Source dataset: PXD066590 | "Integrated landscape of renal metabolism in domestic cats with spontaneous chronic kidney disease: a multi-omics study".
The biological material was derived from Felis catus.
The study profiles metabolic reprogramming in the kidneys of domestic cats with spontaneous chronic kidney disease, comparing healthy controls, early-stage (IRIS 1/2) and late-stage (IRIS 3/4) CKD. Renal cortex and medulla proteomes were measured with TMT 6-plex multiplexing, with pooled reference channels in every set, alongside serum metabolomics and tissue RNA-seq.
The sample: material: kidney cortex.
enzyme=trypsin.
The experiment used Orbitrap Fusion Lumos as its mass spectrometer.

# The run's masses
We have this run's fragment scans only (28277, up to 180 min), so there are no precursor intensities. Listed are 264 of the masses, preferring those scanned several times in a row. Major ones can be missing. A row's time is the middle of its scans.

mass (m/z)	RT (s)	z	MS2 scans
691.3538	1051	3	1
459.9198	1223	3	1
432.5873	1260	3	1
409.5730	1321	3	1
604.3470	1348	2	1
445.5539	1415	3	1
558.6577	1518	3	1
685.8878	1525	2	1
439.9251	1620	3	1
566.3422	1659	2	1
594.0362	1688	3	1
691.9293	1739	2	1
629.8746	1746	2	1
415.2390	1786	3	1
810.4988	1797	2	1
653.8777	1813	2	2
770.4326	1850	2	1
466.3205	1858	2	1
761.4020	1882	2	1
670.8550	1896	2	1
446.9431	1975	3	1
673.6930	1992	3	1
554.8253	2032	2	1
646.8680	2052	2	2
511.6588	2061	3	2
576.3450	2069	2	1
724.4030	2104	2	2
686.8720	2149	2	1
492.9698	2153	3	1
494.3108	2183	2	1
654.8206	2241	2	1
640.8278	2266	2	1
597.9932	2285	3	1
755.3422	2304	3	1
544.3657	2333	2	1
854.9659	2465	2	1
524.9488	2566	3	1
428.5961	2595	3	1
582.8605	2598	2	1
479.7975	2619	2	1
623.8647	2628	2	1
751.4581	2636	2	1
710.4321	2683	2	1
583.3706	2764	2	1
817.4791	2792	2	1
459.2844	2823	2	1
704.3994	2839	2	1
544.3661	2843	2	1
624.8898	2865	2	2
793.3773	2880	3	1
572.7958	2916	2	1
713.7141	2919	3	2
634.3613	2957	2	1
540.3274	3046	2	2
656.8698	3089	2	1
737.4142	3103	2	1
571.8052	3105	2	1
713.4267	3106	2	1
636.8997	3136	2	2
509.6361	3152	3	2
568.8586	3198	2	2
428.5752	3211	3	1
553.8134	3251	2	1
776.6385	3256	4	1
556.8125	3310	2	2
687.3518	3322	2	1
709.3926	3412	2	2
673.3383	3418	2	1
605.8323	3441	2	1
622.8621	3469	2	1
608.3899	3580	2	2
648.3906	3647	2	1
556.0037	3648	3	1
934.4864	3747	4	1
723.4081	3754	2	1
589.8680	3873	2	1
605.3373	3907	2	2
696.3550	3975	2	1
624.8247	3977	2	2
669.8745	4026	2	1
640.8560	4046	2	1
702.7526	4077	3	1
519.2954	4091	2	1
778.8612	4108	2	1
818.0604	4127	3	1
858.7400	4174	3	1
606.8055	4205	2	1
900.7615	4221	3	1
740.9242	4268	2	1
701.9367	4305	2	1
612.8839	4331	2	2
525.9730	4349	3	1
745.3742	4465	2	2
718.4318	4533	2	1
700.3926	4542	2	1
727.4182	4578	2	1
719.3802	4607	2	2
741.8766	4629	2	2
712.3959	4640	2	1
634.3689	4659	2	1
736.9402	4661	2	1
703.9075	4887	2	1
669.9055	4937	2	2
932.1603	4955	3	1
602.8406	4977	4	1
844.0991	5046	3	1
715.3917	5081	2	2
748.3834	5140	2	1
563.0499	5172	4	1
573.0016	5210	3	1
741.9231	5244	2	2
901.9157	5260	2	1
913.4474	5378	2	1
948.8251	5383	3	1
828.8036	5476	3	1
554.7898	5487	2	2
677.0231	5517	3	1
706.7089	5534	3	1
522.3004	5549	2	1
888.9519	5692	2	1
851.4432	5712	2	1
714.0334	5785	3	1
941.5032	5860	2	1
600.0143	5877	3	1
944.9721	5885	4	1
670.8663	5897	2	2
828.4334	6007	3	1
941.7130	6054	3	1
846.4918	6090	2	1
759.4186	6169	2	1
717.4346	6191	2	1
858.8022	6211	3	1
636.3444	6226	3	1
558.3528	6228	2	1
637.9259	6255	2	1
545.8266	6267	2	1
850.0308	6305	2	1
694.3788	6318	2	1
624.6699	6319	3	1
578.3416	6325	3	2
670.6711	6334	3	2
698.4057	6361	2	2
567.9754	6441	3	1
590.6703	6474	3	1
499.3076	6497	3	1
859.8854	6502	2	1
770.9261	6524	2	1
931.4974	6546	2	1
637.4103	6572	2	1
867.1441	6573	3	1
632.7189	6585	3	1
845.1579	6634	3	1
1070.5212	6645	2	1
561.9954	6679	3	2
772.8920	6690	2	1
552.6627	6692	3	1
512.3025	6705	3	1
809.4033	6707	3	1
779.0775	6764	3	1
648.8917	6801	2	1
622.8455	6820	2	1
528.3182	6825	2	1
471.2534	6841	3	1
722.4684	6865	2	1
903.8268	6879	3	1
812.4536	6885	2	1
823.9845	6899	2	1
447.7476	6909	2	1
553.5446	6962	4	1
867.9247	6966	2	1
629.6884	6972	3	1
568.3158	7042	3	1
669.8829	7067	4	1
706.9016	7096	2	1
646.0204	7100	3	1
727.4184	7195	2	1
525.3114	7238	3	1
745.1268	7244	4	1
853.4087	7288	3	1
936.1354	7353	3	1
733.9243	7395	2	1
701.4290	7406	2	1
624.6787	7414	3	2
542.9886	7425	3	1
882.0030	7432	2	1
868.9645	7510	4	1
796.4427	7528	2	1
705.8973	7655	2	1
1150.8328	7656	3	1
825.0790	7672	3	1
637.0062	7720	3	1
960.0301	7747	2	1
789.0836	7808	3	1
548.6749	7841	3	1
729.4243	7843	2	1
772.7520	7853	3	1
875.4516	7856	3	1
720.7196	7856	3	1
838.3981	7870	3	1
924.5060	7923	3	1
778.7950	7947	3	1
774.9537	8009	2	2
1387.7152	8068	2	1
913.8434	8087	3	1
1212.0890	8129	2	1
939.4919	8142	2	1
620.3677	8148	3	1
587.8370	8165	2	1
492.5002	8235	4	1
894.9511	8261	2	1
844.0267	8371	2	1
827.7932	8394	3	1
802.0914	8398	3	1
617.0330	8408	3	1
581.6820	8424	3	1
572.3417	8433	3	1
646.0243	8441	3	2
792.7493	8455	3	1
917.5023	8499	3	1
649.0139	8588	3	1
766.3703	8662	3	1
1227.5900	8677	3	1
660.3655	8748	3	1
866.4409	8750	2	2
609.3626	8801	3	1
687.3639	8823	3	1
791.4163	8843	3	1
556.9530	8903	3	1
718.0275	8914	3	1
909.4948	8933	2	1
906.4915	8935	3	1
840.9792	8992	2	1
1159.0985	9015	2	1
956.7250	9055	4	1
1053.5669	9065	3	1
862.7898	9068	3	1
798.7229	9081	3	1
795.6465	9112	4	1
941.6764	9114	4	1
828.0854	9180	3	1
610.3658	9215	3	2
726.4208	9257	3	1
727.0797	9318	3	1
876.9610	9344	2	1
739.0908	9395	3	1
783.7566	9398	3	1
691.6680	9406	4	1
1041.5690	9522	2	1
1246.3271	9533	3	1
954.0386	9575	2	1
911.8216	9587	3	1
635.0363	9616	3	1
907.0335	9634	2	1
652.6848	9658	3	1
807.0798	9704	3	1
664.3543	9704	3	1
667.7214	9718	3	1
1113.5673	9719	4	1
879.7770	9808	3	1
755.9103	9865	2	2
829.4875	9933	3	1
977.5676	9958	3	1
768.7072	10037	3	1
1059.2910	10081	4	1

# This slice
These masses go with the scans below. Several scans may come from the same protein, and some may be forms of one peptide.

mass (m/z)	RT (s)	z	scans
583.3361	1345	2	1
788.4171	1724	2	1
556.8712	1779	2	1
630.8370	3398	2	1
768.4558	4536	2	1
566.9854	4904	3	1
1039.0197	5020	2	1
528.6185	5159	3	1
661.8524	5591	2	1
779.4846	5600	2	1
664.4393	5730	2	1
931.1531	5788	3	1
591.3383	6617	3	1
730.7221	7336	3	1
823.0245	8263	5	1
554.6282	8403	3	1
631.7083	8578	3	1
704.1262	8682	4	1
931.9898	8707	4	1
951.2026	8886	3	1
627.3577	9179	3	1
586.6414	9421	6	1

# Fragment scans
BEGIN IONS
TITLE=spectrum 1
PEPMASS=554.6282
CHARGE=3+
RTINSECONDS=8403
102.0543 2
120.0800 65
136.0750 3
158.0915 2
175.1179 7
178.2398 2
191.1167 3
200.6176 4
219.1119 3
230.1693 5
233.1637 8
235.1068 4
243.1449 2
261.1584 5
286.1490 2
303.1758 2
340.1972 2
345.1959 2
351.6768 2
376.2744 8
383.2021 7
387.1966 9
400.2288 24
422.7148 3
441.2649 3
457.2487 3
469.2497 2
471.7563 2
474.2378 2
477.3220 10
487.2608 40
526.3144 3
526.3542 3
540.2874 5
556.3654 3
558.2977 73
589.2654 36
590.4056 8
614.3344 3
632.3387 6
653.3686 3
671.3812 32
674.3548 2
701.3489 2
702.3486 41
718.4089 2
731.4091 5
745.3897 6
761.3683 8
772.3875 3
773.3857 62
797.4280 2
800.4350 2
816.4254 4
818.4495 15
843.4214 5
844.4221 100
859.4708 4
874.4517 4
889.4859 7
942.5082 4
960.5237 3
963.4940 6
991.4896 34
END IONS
Assignments:
175.1179,y(1) +R
303.1758,y(3) +AG
400.2288,y(4) +P
200.6176,y(4)^2
487.2608,y(5) +S
558.2977,y(6) +A
671.3812,y(7) +L
818.4495,y(8) +F
889.4859,y(9) +A
960.5237,y(10) +A
345.1959,b(1) +[+229.1629]-D
474.2378,b(2) +E
589.2654,b(3) +D
702.3486,b(4) +L
773.3857,b(5) +A
844.4221,b(6) +A
991.4896,b(7) +F
158.0915,y(1)-NH3
286.1490,y(3)-NH3
383.2021,y(4)-NH3
469.2497,y(5)-H2O
540.2874,y(6)-H2O
653.3686,y(7)-H2O
800.4350,y(8)-H2O
942.5082,y(10)-H2O
471.7563,y(10)-H2O^2
674.3548,a(4)
745.3897,a(5)
816.4254,a(6)
963.4940,a(7)
191.1167,int(AF-CO)
219.1119,int(AF)
233.1637,int(FL-CO)
261.1584,int(FL)
102.0543,immonium E
120.0800,immonium F
230.1693,tag ion
Plausible peptides: {"[+229.1629]-DEDLAAFLASPAGR": "99%"}

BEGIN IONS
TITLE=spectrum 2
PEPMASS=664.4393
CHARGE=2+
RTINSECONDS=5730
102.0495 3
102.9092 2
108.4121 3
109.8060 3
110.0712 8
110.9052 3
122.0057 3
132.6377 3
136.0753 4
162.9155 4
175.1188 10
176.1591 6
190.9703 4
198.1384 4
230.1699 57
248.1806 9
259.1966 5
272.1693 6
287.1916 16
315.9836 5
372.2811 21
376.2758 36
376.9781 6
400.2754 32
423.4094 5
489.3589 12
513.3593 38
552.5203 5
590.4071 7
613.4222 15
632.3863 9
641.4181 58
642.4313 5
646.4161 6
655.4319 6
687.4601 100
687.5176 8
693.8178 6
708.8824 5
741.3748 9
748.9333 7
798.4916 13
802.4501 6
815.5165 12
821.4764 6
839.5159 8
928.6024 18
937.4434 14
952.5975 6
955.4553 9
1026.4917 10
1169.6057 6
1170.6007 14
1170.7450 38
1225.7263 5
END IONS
Assignments:
376.2758,y(1) +K[+229.1629]
489.3589,y(2) +L
590.4071,y(3) +T
687.4601,y(4) +P
815.5165,y(5) +Q
928.6024,y(6) +L
287.1916,b(1) +[+229.1629]-G
400.2754,b(2) +I
513.3593,b(3) +L
641.4181,b(4) +Q
839.5159,b(6) +PT
952.5975,b(7) +L
798.4916,y(5)-NH3
259.1966,a(1)
372.2811,a(2)
613.4222,a(4)
655.4319,parent-H2O^2
230.1699,tag ion
Plausible peptides: {"[+229.1629]-GILQPTLK[+229.1629]": "99%"}

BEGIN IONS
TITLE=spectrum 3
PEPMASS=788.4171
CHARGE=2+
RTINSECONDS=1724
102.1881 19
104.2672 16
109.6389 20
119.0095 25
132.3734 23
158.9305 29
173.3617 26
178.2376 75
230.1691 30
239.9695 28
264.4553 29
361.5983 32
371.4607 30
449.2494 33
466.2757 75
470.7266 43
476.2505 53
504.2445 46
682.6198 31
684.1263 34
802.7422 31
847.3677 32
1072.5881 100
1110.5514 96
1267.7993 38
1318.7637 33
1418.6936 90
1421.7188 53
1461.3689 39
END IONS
Assignments:
466.2757,y(4)
1072.5881,y(12)
504.2445,b(3) +[+229.1629]-GGC[+57.0215]
1110.5514,b(11)
449.2494,y(4)-NH3
476.2505,a(3)
230.1691,tag ion
Plausible peptides: {"[+229.1629]-GGC[+57.0215]PGPGGAVAPPPR": "60%"}

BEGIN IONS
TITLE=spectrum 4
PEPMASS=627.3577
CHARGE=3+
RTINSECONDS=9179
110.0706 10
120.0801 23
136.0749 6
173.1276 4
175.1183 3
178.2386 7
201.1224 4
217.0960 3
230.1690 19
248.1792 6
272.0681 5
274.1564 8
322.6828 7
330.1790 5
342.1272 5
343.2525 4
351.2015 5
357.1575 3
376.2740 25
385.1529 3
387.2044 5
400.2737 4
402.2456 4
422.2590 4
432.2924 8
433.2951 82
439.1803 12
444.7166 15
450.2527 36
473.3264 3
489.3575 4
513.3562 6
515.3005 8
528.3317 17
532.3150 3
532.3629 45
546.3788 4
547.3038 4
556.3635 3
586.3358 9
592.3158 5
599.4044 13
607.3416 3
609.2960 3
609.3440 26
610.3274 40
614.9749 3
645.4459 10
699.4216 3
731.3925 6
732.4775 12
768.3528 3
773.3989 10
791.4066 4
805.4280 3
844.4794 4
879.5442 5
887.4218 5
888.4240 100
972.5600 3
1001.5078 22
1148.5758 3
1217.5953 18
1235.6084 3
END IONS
Assignments:
376.2740,y(1) +K[+229.1629]
433.2951,y(2) +G
532.3629,y(3) +V
645.4459,y(4) +L
732.4775,y(5) +S
879.5442,y(6) +F
450.2527,b(2) +[+229.1629]-GY
547.3038,b(3) +P
773.3989,b(5) +PE
888.4240,b(6) +D
1001.5078,b(7) +I
1148.5758,b(8) +F
1235.6084,b(9) +S
1217.5953,b(9)-H2O
422.2590,a(2)
173.1276,int(SL-CO)
201.1224,int(SL)
342.1272,int(PED)
439.1803,int(PPED)
120.0801,immonium F
136.0749,immonium Y
230.1690,tag ion
Plausible peptides: {"[+229.1629]-GYPPEDIFSLVGK[+229.1629]": "99%"}

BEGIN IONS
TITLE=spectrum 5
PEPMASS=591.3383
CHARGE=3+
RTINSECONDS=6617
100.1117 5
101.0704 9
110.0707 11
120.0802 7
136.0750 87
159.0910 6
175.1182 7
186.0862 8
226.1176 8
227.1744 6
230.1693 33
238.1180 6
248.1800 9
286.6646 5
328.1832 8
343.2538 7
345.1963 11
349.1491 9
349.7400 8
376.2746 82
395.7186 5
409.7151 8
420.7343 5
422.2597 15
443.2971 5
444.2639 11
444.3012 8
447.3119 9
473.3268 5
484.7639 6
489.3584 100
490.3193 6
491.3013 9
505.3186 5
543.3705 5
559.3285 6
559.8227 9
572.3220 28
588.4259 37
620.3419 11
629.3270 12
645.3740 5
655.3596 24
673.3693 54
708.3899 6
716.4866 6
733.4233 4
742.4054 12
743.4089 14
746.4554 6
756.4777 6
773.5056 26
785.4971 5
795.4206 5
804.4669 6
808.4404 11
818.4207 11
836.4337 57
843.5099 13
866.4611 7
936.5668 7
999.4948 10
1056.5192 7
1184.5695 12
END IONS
Assignments:
376.2746,y(1) +K[+229.1629]
489.3584,y(2) +L
588.4259,y(3) +V
716.4866,y(4) +Q
773.5056,y(5) +G
936.5668,y(6) +Y
345.1963,b(1) +[+229.1629]-D
444.2639,b(2) +V
572.3220,b(3) +Q
673.3693,b(4) +T
836.4337,b(5) +Y
999.4948,b(6) +Y
1056.5192,b(7) +G
1184.5695,b(8) +Q
756.4777,y(5)-NH3
655.3596,b(4)-H2O
818.4207,b(5)-H2O
645.3740,a(4)
808.4404,a(5)
186.0862,int(GQ)
349.1491,int(YGQ)
101.0704,immonium Q
136.0750,immonium Y
230.1693,tag ion
Plausible peptides: {"[+229.1629]-DVQTYYGQVLK[+229.1629]": "99%"}

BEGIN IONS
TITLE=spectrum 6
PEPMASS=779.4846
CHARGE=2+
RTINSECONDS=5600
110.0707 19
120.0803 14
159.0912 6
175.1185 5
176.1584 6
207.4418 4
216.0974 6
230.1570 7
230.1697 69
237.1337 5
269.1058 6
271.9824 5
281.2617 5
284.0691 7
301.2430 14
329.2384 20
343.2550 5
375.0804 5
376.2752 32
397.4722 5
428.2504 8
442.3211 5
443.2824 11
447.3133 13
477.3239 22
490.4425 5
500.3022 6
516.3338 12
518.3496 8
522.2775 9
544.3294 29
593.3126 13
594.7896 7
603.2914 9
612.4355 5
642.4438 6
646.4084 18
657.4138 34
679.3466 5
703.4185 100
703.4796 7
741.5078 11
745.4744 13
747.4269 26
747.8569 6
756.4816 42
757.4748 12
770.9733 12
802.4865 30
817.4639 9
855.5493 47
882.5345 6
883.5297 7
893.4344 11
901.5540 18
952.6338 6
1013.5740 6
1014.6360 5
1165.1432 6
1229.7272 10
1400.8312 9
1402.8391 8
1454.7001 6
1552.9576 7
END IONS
Assignments:
376.2752,y(1) +K[+229.1629]
477.3239,y(2) +T
703.4185,y(4) +PE
802.4865,y(5) +V
901.5540,y(6) +V
1014.6360,y(7) +I
1229.7272,y(9) +NT
329.2384,b(1) +[+229.1629]-V
443.2824,b(2) +N
544.3294,b(3) +T
657.4138,b(4) +I
756.4816,b(5) +V
855.5493,b(6) +V
301.2430,a(1)
516.3338,a(3)
770.9733,parent-NH3^2
216.0974,int(NT)
428.2504,int(NTIV)
230.1697,tag ion
Plausible peptides: {"[+229.1629]-VNTIVVPETK[+229.1629]": "99%"}

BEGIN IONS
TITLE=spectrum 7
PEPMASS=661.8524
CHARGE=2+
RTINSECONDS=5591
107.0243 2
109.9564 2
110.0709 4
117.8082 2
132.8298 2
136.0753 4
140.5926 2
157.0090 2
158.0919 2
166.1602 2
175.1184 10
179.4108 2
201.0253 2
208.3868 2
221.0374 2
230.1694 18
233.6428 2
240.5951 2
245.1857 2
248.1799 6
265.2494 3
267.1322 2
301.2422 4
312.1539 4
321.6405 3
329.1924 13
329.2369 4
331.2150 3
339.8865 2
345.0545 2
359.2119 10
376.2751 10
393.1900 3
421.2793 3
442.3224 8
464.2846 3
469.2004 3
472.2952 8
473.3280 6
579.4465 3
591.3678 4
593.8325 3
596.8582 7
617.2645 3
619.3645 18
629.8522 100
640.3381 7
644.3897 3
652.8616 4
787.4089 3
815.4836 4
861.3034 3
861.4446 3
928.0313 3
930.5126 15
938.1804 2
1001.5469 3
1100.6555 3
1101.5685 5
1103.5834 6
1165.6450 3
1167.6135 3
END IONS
Assignments:
175.1184,y(1) +R
393.1900,y(3) +AM[+15.9949]
359.2119,b(1) +[+229.1629]-E
472.2952,b(2) +L
619.3645,b(3) +F
815.4836,b(5) +PV
930.5126,b(6) +D
1001.5469,b(7) +A
158.0919,y(1)-NH3
329.1924,y(3)-CH4SO
640.3381,y(6)-CH4SO
787.4089,y(7)-CH4SO
331.2150,a(1)
591.3678,a(3)
629.8522,parent-CH4SO^2
312.1539,int(PVD)
230.1694,tag ion
Plausible peptides: {"[+229.1629]-ELFPVDAM[+15.9949]R": "99%"}

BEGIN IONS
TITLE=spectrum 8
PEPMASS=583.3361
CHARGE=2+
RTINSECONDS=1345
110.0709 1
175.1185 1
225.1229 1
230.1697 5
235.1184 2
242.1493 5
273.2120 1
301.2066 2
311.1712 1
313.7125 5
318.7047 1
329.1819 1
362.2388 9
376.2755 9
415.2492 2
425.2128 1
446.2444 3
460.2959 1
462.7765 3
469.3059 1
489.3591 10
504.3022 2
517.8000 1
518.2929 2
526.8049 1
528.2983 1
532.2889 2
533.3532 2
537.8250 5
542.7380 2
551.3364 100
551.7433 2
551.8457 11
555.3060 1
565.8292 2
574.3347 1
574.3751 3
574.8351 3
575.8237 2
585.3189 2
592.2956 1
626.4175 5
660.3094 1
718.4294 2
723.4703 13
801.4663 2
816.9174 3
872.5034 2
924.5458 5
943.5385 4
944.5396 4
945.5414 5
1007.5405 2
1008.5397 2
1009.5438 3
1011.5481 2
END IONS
Assignments:
376.2755,y(1) +K[+229.1629]
574.3751,y(3) +PT
718.4294,y(5) +GS
301.2066,b(1) +[+229.1629]-A
592.2956,b(4) +M[+15.9949]GS
460.2959,y(2)-NH3
801.4663,y(6)-CH4SO
528.2983,b(4)-CH4SO
273.2120,a(1)
551.3364,parent-CH4SO^2
574.3347,parent-H2O^2
230.1697,tag ion
Plausible peptides: {"[+229.1629]-AM[+15.9949]GSPTK[+229.1629]": "90%"}

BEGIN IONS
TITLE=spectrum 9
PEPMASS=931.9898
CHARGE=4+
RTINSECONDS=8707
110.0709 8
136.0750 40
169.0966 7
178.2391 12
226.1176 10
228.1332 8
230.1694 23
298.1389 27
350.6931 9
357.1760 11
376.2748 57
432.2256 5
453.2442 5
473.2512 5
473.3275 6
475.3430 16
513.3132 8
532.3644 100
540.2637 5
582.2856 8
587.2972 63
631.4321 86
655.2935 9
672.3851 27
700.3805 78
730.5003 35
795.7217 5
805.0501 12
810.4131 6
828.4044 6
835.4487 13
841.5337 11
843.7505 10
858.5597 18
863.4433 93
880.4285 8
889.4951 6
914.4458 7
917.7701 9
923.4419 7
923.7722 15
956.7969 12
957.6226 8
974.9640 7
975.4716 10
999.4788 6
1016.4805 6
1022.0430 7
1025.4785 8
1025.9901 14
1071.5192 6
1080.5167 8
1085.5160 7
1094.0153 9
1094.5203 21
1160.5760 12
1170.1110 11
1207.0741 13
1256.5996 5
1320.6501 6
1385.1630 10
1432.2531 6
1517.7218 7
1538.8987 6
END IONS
Assignments:
376.2748,y(1) +K[+229.1629]
475.3430,y(2) +V
532.3644,y(3) +G
631.4321,y(4) +V
730.5003,y(5) +V
858.5597,y(6) +Q
957.6226,y(7) +V
1538.8987,y(12)
473.2512,b(3) +[+229.1629]-GGE
587.2972,b(4) +N
700.3805,b(5) +I
863.4433,b(6) +Y
1160.5760,b(9) +PAE
1517.7218,b(12) +LED
974.9640,b(15)^2 +FFH
1094.0153,b(17)^2 +TH
880.4285,b(21)^3
923.4419,b(22)^3 +E
841.5337,y(6)-NH3
1016.4805,b(16)-H2O^2
672.3851,a(5)
835.4487,a(6)
169.0966,int(PA)
226.1176,int(PQ)
228.1332,int(NI)
298.1389,int(PAE)
357.1760,int(ENI)
453.2442,int(PQVQ)
540.2637,int(PAELE)
582.2856,int(PQVQE)
655.2935,int(PAELED)
110.0709,immonium H
136.0750,immonium Y
230.1694,tag ion
923.7722,b(22)^3 iso1
975.4716,b(15)^2 iso1
1094.5203,b(17)^2 iso1
Plausible peptides: {"[+229.1629]-GGENIYPAELEDFFHTHPQVQEVQVVGVK[+229.1629]": "99%"}

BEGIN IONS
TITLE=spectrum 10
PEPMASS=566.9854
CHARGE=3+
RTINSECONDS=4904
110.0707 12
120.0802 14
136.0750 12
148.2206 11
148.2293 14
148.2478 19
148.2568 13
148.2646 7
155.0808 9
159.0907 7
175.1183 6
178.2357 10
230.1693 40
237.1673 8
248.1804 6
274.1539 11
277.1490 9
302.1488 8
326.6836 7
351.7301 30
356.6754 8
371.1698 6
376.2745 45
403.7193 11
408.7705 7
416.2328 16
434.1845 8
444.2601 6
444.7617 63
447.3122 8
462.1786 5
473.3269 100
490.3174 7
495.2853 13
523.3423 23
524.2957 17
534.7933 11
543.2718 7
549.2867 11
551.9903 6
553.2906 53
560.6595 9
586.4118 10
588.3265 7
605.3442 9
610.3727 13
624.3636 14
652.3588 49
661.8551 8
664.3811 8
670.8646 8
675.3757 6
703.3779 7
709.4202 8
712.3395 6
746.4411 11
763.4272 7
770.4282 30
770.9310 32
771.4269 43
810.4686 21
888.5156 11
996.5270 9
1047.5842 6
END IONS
Assignments:
376.2745,y(1) +K[+229.1629]
473.3269,y(2) +P
237.1673,y(2)^2
586.4118,y(3) +L
746.4411,y(4) +C[+57.0215]
1047.5842,y(7) +PGF
524.2957,y(7)^2
416.2328,b(2) +[+229.1629]-GE
553.2906,b(3) +H
277.1490,b(3)^2
652.3588,b(4) +V
326.6836,b(4)^2
403.7193,b(6)^2 +PG
624.3636,a(4)
302.1488,int(PGF)
462.1786,int(PGFC[+57.0215])
110.0707,immonium H
120.0802,immonium F
230.1693,tag ion
Plausible peptides: {"[+229.1629]-GEHVPGFC[+57.0215]LPK[+229.1629]": "99%"}
Apparently also in the isolation window: [+229.1629]-K[+229.1629]DADTWFK[+229.1629], 3+, precursor 566.67. Ions: y(2) 523.3423, y(3) 709.4202, y(4) 810.4686, b(4) 888.5156, y(6) 996.5270

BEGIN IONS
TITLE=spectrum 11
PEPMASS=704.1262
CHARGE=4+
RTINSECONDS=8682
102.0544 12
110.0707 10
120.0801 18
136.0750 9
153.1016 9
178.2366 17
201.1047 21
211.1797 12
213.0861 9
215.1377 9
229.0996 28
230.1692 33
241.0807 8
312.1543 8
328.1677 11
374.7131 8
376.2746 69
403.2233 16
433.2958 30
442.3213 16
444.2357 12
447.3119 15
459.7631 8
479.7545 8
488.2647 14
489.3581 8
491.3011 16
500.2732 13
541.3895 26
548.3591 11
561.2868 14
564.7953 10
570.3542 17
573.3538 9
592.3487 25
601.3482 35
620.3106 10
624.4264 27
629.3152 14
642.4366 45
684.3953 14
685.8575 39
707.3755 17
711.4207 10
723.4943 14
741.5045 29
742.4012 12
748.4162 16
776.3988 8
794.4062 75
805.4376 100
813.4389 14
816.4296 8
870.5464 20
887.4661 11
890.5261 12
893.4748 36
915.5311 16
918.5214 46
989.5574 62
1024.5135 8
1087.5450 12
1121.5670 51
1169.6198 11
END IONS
Assignments:
376.2746,y(1) +K[+229.1629]
433.2958,y(2) +G
570.3542,y(3) +H
684.3953,y(4) +N
813.4389,y(5) +E
500.2732,y(7)^2 +SV
564.7953,y(8)^2 +E
629.3152,y(9)^2 +E
685.8575,y(10)^2 +L
742.4012,y(11)^2 +I
442.3213,b(2) +[+229.1629]-VL
541.3895,b(3) +V
642.4366,b(4) +T
741.5045,b(5) +V
870.5464,b(6) +E
620.3106,y(9)-H2O^2
624.4264,b(4)-H2O
723.4943,b(5)-H2O
102.0544,immonium E
110.0707,immonium H
230.1692,tag ion
Plausible peptides: {"[+229.1629]-VLVTVEEDDTILEESVENHGK[+229.1629]": "99%"}

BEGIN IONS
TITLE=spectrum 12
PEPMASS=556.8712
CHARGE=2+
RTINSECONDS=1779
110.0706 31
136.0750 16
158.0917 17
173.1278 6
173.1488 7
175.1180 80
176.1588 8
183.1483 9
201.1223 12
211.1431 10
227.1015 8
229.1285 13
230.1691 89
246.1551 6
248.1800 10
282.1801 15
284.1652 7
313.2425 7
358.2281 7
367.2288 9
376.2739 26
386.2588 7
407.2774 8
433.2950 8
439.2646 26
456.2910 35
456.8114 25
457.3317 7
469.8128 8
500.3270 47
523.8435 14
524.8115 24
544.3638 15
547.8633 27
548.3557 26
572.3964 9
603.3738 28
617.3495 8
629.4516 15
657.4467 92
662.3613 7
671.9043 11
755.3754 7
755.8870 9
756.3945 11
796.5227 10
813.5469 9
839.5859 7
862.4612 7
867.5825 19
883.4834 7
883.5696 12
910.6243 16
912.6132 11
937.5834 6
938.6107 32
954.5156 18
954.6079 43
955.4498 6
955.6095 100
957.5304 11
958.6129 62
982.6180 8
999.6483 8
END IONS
Assignments:
175.1180,y(1) +R
246.1551,y(2) +A
456.2910,y(4) +PL
813.5469,y(5) +K[+229.1629]
407.2774,y(5)^2
912.6132,y(6) +V
456.8114,y(6)^2
999.6483,y(7) +S
500.3270,y(7)^2
201.1223,b(2) +LS
657.4467,b(4) +VK[+229.1629]
867.5825,b(6) +PL
938.6107,b(7) +A
469.8128,b(7)^2
158.0917,y(1)-NH3
229.1285,y(2)-NH3
439.2646,y(4)-NH3
796.5227,y(5)-NH3
982.6180,y(7)-NH3
282.1801,b(3)-H2O
173.1278,a(2)
629.4516,a(4)
839.5859,a(6)
910.6243,a(7)
547.8633,parent-H2O^2
548.3557,parent-NH3^2
183.1483,int(PL-CO)
211.1431,int(PL)
457.3317,int(VK[+229.1629])
544.3638,int(SVK[+229.1629])
230.1691,tag ion
Plausible peptides: {"LSVK[+229.1629]PLAR": "99%"}

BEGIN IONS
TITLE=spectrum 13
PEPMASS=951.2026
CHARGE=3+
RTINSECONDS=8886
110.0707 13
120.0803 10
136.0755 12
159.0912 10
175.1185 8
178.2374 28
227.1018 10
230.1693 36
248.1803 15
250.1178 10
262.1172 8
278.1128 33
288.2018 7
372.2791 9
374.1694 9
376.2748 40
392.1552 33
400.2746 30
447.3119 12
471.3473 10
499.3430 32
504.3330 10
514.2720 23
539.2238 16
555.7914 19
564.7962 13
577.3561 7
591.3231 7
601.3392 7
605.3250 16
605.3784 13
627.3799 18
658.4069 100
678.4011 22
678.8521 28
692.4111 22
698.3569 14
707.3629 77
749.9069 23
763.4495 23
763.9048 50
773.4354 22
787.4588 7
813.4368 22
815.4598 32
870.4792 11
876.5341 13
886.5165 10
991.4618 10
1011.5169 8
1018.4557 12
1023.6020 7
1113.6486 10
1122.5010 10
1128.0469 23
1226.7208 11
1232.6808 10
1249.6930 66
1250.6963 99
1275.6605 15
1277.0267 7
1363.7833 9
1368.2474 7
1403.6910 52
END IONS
Assignments:
376.2748,y(1) +K[+229.1629]
447.3119,y(2) +A
658.4069,y(4) +PN
773.4354,y(5) +D
886.5165,y(6) +I
1113.6486,y(8) +IN
1226.7208,y(9) +L
577.3561,b(3) +[+229.1629]-YAL
678.4011,b(4) +T
815.4598,b(5) +H
514.2720,b(7)^2 +PD
564.7962,b(8)^2 +T
678.8521,b(10)^2 +VE
707.3629,b(11)^2 +G
763.9048,b(12)^2 +L
813.4368,b(13)^2 +V
555.7914,b(8)-H2O^2
605.3250,b(9)-H2O^2
698.3569,b(11)-H2O^2
110.0707,immonium H
136.0755,immonium Y
230.1693,tag ion
Plausible peptides: {"[+229.1629]-YALTHPDTVEGLVLINIDPNAK[+229.1629]": "99%"}

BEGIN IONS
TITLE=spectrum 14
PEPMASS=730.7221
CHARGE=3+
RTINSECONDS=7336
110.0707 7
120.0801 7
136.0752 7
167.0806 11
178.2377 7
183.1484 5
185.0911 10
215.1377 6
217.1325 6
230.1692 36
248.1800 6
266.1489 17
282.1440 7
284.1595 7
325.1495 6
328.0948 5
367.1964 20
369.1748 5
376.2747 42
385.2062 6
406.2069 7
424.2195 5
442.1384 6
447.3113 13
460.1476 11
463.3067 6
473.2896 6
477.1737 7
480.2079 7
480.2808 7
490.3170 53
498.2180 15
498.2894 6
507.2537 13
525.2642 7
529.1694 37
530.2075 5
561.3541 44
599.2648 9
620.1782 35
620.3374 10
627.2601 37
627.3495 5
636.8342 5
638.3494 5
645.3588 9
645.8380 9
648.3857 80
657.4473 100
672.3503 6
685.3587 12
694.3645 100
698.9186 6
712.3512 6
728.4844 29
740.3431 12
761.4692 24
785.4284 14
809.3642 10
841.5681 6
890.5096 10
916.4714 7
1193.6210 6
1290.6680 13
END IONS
Assignments: no ion series assigned
Plausible peptides: unknown

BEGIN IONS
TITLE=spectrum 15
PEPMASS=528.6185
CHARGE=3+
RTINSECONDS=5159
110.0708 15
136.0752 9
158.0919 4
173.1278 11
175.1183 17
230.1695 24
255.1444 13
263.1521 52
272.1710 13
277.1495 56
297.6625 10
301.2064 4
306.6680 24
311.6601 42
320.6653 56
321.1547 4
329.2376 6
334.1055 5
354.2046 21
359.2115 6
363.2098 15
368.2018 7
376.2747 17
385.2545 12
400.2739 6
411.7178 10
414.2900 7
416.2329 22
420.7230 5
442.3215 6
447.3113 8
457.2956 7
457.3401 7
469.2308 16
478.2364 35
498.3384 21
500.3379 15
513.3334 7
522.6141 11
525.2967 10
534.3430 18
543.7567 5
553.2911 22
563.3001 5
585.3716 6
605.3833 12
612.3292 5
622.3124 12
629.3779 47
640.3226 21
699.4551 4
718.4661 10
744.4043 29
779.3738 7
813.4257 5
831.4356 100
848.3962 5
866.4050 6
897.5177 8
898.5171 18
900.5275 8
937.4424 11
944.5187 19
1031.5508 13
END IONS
Assignments:
175.1183,y(1) +R
272.1710,y(2) +P
385.2545,y(3) +L
498.3384,y(4) +L
629.3779,y(5) +M
744.4043,y(6) +D
831.4356,y(7) +S
944.5187,y(8) +I
1031.5508,y(9) +S
359.2115,b(1) +[+229.1629]-E
416.2329,b(2) +G
553.2911,b(3) +H
277.1495,b(3)^2
640.3226,b(4) +S
320.6653,b(4)^2
420.7230,b(6)^2 +IS
478.2364,b(7)^2 +D
543.7567,b(8)^2 +M
158.0919,y(1)-NH3
255.1444,y(2)-NH3
813.4257,y(7)-H2O
622.3124,b(4)-H2O
311.6601,b(4)-H2O^2
368.2018,b(5)-H2O^2
411.7178,b(6)-H2O^2
469.2308,b(7)-H2O^2
525.2967,a(3)
612.3292,a(4)
522.6141,parent-H2O^3
334.1055,int(SDM)
110.0708,immonium H
230.1695,tag ion
Plausible peptides: {"[+229.1629]-EGHSISDMLLPR": "99%"}

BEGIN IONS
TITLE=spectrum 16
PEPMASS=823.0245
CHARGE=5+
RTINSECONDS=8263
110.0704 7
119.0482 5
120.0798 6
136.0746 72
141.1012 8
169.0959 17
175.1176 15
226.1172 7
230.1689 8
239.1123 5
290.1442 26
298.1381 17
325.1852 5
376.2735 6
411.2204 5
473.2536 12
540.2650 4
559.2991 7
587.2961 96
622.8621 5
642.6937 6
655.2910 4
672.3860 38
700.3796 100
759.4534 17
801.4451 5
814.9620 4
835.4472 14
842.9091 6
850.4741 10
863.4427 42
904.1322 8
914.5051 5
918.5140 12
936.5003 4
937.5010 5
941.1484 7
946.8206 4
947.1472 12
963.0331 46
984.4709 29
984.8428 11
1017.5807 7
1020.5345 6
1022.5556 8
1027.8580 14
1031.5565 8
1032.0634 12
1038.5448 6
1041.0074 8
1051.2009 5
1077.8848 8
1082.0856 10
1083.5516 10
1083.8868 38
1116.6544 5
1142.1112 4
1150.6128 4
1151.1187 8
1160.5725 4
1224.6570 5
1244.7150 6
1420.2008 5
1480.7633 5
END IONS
Against scan 9, this peptide measures about 386.16 Da heavier. Shared peaks include that scan's b(3), b(4), b(5), b(6) and b(9). Moved by the same mass: that scan's y(3) to 918.5140 (y(6) here), y(4) to 1017.5807 (y(7) here), y(5) to 1116.6544 (y(8) here), y(6) to 1244.7150 (y(9) here).
Assignments:
175.1176,y(1) +R
290.1442,y(2) +D
918.5140,y(6)
1017.5807,y(7) +V
1116.6544,y(8) +V
1244.7150,y(9) +Q
622.8621,y(9)^2
850.4741,y(13)^2
914.5051,y(14)^2 +Q
963.0331,y(15)^2 +P
1082.0856,y(17)^2 +TH
1150.6128,y(18)^2 +H
946.8206,y(22)^3
1051.2009,y(25)^3 +AEL
1083.5516,y(26)^3 +P
473.2536,b(3) +[+229.1629]-GGE
587.2961,b(4) +N
700.3796,b(5) +I
863.4427,b(6) +Y
1160.5725,b(9) +PAE
1022.5556,y(16)-H2O^2
1142.1112,y(18)-NH3^2
559.2991,a(4)
672.3860,a(5)
835.4472,a(6)
141.1012,int(PA-CO)
169.0959,int(PA)
226.1172,int(PQ)
239.1123,int(HT)
298.1381,int(PAE)
325.1852,int(PQV)
411.2204,int(PAEL)
540.2650,int(PAELE)
655.2910,int(PAELED)
110.0704,immonium H
120.0798,immonium F
136.0746,immonium Y
230.1689,tag ion
947.1472,y(22)^3 iso1
1151.1187,y(18)^2 iso1
Plausible peptides: {"[+229.1629]-GGENIYPAELEDFFHTHPQVQEVQVVGVK[+229.1629]DDR": "99%"}

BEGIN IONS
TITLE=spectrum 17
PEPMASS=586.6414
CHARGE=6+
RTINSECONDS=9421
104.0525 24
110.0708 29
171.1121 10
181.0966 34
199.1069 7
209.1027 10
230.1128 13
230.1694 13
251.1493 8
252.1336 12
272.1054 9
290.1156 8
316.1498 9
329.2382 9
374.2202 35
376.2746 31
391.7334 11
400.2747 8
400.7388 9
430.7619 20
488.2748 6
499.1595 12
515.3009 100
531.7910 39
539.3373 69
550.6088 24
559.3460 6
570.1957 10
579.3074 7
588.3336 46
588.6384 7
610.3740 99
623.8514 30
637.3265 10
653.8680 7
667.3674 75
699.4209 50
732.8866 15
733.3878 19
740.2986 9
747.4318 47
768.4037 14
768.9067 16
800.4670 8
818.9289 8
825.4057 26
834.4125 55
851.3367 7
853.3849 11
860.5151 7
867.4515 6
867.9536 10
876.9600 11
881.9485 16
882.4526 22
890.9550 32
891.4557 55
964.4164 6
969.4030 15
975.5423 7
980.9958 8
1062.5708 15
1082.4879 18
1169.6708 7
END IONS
Assignments: no ion series assigned
Plausible peptides: no confident match

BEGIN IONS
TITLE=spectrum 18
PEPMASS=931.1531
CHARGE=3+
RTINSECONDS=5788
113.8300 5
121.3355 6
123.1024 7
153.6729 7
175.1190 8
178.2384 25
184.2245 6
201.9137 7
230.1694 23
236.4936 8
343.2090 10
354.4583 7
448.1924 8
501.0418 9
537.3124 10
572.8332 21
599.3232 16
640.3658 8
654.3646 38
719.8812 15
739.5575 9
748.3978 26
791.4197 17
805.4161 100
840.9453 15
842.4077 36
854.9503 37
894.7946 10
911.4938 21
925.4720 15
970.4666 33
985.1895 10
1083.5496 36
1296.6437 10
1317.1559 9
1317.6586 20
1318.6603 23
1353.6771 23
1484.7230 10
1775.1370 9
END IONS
Assignments:
175.1190,y(1) +R
343.2090,y(3) +PA
599.3232,y(6) +GQA
842.4077,y(9) +GGE
970.4666,y(10) +Q
1083.5496,y(11) +L
1353.6771,y(14) +GNV
1484.7230,y(15) +M
537.3124,b(5)^2
572.8332,b(6)^2 +A
654.3646,b(7)^2 +Y
719.8812,b(8)^2 +M
748.3978,b(9)^2 +G
805.4161,b(10)^2 +N
854.9503,b(11)^2 +V
911.4938,b(12)^2 +L
925.4720,parent-NH3^3
230.1694,tag ion
Plausible peptides: {"[+229.1629]-EEVK[+229.1629]EAYMGNVLQGGEGQAPAR": "99%"}

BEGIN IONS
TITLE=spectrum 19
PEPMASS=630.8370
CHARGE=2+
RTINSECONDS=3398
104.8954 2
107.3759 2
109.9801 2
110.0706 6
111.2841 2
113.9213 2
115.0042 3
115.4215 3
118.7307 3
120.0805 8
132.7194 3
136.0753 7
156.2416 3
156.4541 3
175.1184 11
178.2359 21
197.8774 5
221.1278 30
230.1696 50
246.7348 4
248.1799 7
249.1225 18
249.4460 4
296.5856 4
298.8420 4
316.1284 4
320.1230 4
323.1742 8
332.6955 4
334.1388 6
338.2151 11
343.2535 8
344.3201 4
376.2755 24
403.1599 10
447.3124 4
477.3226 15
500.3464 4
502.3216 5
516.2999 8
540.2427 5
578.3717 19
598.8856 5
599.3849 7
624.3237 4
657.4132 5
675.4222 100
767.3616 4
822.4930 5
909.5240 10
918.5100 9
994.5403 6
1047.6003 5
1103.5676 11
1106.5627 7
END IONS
Assignments: no ion series assigned
Plausible peptides: no reliable match

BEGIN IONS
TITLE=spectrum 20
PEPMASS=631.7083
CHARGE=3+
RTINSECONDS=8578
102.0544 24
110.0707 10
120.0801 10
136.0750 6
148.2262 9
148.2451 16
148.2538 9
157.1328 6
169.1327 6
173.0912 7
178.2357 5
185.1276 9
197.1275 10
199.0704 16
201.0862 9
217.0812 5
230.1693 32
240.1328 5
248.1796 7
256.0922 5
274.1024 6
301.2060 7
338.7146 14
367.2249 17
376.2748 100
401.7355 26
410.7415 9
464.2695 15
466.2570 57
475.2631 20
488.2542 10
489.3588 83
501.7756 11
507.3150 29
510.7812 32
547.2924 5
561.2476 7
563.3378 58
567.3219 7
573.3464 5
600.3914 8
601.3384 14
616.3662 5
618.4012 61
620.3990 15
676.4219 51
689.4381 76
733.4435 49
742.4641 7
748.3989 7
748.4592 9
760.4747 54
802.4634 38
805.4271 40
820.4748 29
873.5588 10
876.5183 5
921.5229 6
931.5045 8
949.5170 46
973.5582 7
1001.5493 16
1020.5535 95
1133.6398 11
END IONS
Assignments:
376.2748,y(1) +K[+229.1629]
489.3588,y(2) +L
618.4012,y(3) +E
689.4381,y(4) +A
760.4747,y(5) +A
873.5588,y(6) +L
301.2060,b(1) +[+229.1629]-A
464.2695,b(2) +Y
563.3378,b(3) +V
676.4219,b(4) +L
733.4435,b(5) +G
820.4748,b(6) +S
949.5170,b(7) +E
1020.5535,b(8) +A
1133.6398,b(9) +L
600.3914,y(3)-H2O
742.4641,y(5)-H2O
802.4634,b(6)-H2O
931.5045,b(7)-H2O
921.5229,a(7)
157.1328,int(AL-CO)
173.0912,int(EA-CO)
185.1276,int(AL)
199.0704,int(SE-H2O)
201.0862,int(EA)
217.0812,int(SE)
256.0922,int(GSE-H2O)
274.1024,int(GSE)
102.0544,immonium E
136.0750,immonium Y
230.1693,tag ion
Plausible peptides: {"[+229.1629]-AYVLGSEALAAELK[+229.1629]": "99%"}

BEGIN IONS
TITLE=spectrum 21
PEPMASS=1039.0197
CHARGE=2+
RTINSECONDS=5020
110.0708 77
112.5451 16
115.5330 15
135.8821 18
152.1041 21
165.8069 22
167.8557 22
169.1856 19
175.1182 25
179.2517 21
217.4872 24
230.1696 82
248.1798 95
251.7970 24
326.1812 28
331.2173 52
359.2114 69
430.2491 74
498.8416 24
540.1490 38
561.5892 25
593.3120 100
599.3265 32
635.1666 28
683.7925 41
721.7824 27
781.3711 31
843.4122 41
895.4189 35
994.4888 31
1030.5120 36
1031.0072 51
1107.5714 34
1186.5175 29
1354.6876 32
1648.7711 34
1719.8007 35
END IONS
Assignments:
175.1182,y(1) +R
599.3265,y(6)
359.2114,b(1) +[+229.1629]-E
430.2491,b(2) +A
593.3120,b(3) +Y
781.3711,b(5) +MG
895.4189,b(6) +N
994.4888,b(7) +V
1107.5714,b(8) +L
326.1812,y(3)-NH3
331.2173,a(1)
1030.5120,parent-NH3^2
230.1696,tag ion
1031.0072,parent-NH3^2 iso1
Plausible peptides: {"[+229.1629]-EAYMGNVLQGGEGQAPAR": "99%"}

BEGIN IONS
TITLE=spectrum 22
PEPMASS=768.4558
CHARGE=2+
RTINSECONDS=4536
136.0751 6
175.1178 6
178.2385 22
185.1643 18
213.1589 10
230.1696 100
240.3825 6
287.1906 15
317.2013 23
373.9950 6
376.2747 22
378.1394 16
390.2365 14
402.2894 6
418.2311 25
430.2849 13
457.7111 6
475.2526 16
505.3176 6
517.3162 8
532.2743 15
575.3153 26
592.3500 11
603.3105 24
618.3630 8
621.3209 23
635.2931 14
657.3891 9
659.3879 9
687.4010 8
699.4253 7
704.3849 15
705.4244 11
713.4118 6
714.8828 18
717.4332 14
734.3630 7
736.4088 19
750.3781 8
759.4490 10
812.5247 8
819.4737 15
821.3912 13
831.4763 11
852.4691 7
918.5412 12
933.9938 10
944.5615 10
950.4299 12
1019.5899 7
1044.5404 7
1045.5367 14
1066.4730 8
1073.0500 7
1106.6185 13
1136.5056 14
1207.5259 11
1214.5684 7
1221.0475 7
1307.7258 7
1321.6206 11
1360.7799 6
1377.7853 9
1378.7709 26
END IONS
Assignments:
376.2747,y(1) +K[+229.1629]
505.3176,y(2) +E
592.3500,y(3) +S
705.4244,y(4) +L
819.4737,y(5) +N
918.5412,y(6) +V
1019.5899,y(7) +T
1106.6185,y(8) +S
317.2013,b(1) +[+229.1629]-S
430.2849,b(2) +I
517.3162,b(3) +S
618.3630,b(4) +T
717.4332,b(5) +V
831.4763,b(6) +N
944.5615,b(7) +L
575.3153,y(3)-NH3
699.4253,b(5)-H2O
402.2894,a(2)
759.4490,parent-H2O^2
230.1696,tag ion
Plausible peptides: {"[+229.1629]-SISTVNLSEK[+229.1629]": "99%"}

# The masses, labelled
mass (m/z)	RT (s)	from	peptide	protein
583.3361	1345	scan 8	[+229.1629]-AM[+15.9949]GSPTK[+229.1629]	NANS
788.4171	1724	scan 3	[+229.1629]-GGC[+57.0215]PGPGGAVAPPPR (uncertain)	CDS1, if the peptide is right
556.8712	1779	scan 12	LSVK[+229.1629]PLAR	ACAT1
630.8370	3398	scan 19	not assigned	-
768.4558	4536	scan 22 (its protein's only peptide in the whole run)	[+229.1629]-SISTVNLSEK[+229.1629]	BAIAP2L1 (rests on one peptide)
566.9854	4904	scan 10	[+229.1629]-GEHVPGFC[+57.0215]LPK[+229.1629]	GCN1
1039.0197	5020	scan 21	[+229.1629]-EAYMGNVLQGGEGQAPAR	ACAT1
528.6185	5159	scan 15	[+229.1629]-EGHSISDMLLPR	AMN
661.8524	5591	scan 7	[+229.1629]-ELFPVDAM[+15.9949]R	ACAD8
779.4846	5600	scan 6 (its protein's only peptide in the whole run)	[+229.1629]-VNTIVVPETK[+229.1629]	CDHR5 (rests on one peptide)
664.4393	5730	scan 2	[+229.1629]-GILQPTLK[+229.1629]	CDS1
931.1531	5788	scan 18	[+229.1629]-EEVK[+229.1629]EAYMGNVLQGGEGQAPAR	ACAT1
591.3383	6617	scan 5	[+229.1629]-DVQTYYGQVLK[+229.1629]	AS3MT
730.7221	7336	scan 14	not assigned	-
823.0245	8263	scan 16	[+229.1629]-GGENIYPAELEDFFHTHPQVQEVQVVGVK[+229.1629]DDR	ACSF2
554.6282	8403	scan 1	[+229.1629]-DEDLAAFLASPAGR	AMN
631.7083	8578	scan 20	[+229.1629]-AYVLGSEALAAELK[+229.1629]	PGP
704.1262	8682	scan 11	[+229.1629]-VLVTVEEDDTILEESVENHGK[+229.1629]	NANS
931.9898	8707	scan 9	[+229.1629]-GGENIYPAELEDFFHTHPQVQEVQVVGVK[+229.1629]	ACSF2
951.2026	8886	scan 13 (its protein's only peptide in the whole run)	[+229.1629]-YALTHPDTVEGLVLINIDPNAK[+229.1629]	NDRG2 (rests on one peptide)
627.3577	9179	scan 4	[+229.1629]-GYPPEDIFSLVGK[+229.1629]	NANS
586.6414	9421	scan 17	not assigned	-

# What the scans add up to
- Scans 1 and 15: 2 peptides of Protein amnionless (AMN, A0ABI7X4M4). These scans cover residues 62-73 and 176-189 of its 449 residues.
- Scans 4, 8 and 11: 3 peptides of AFP-like domain-containing protein (NANS, A0ABI7WSV0). These scans cover residues 272-278, 321-333 and 335-355 of its 359 residues.
- Scans 9 and 16: 2 peptides of Medium-chain acyl-CoA ligase ACSF2, mitochondrial (ACSF2, A0ABI8ACU1). These scans cover residues 516-547 of its 615 residues.
- Scans 12, 18 and 21: 3 peptides of Acetyl-CoA acetyltransferase, mitochondrial (ACAT1, A0ABI7XE45). These scans cover residues 84-105 and 304-311 of its 427 residues.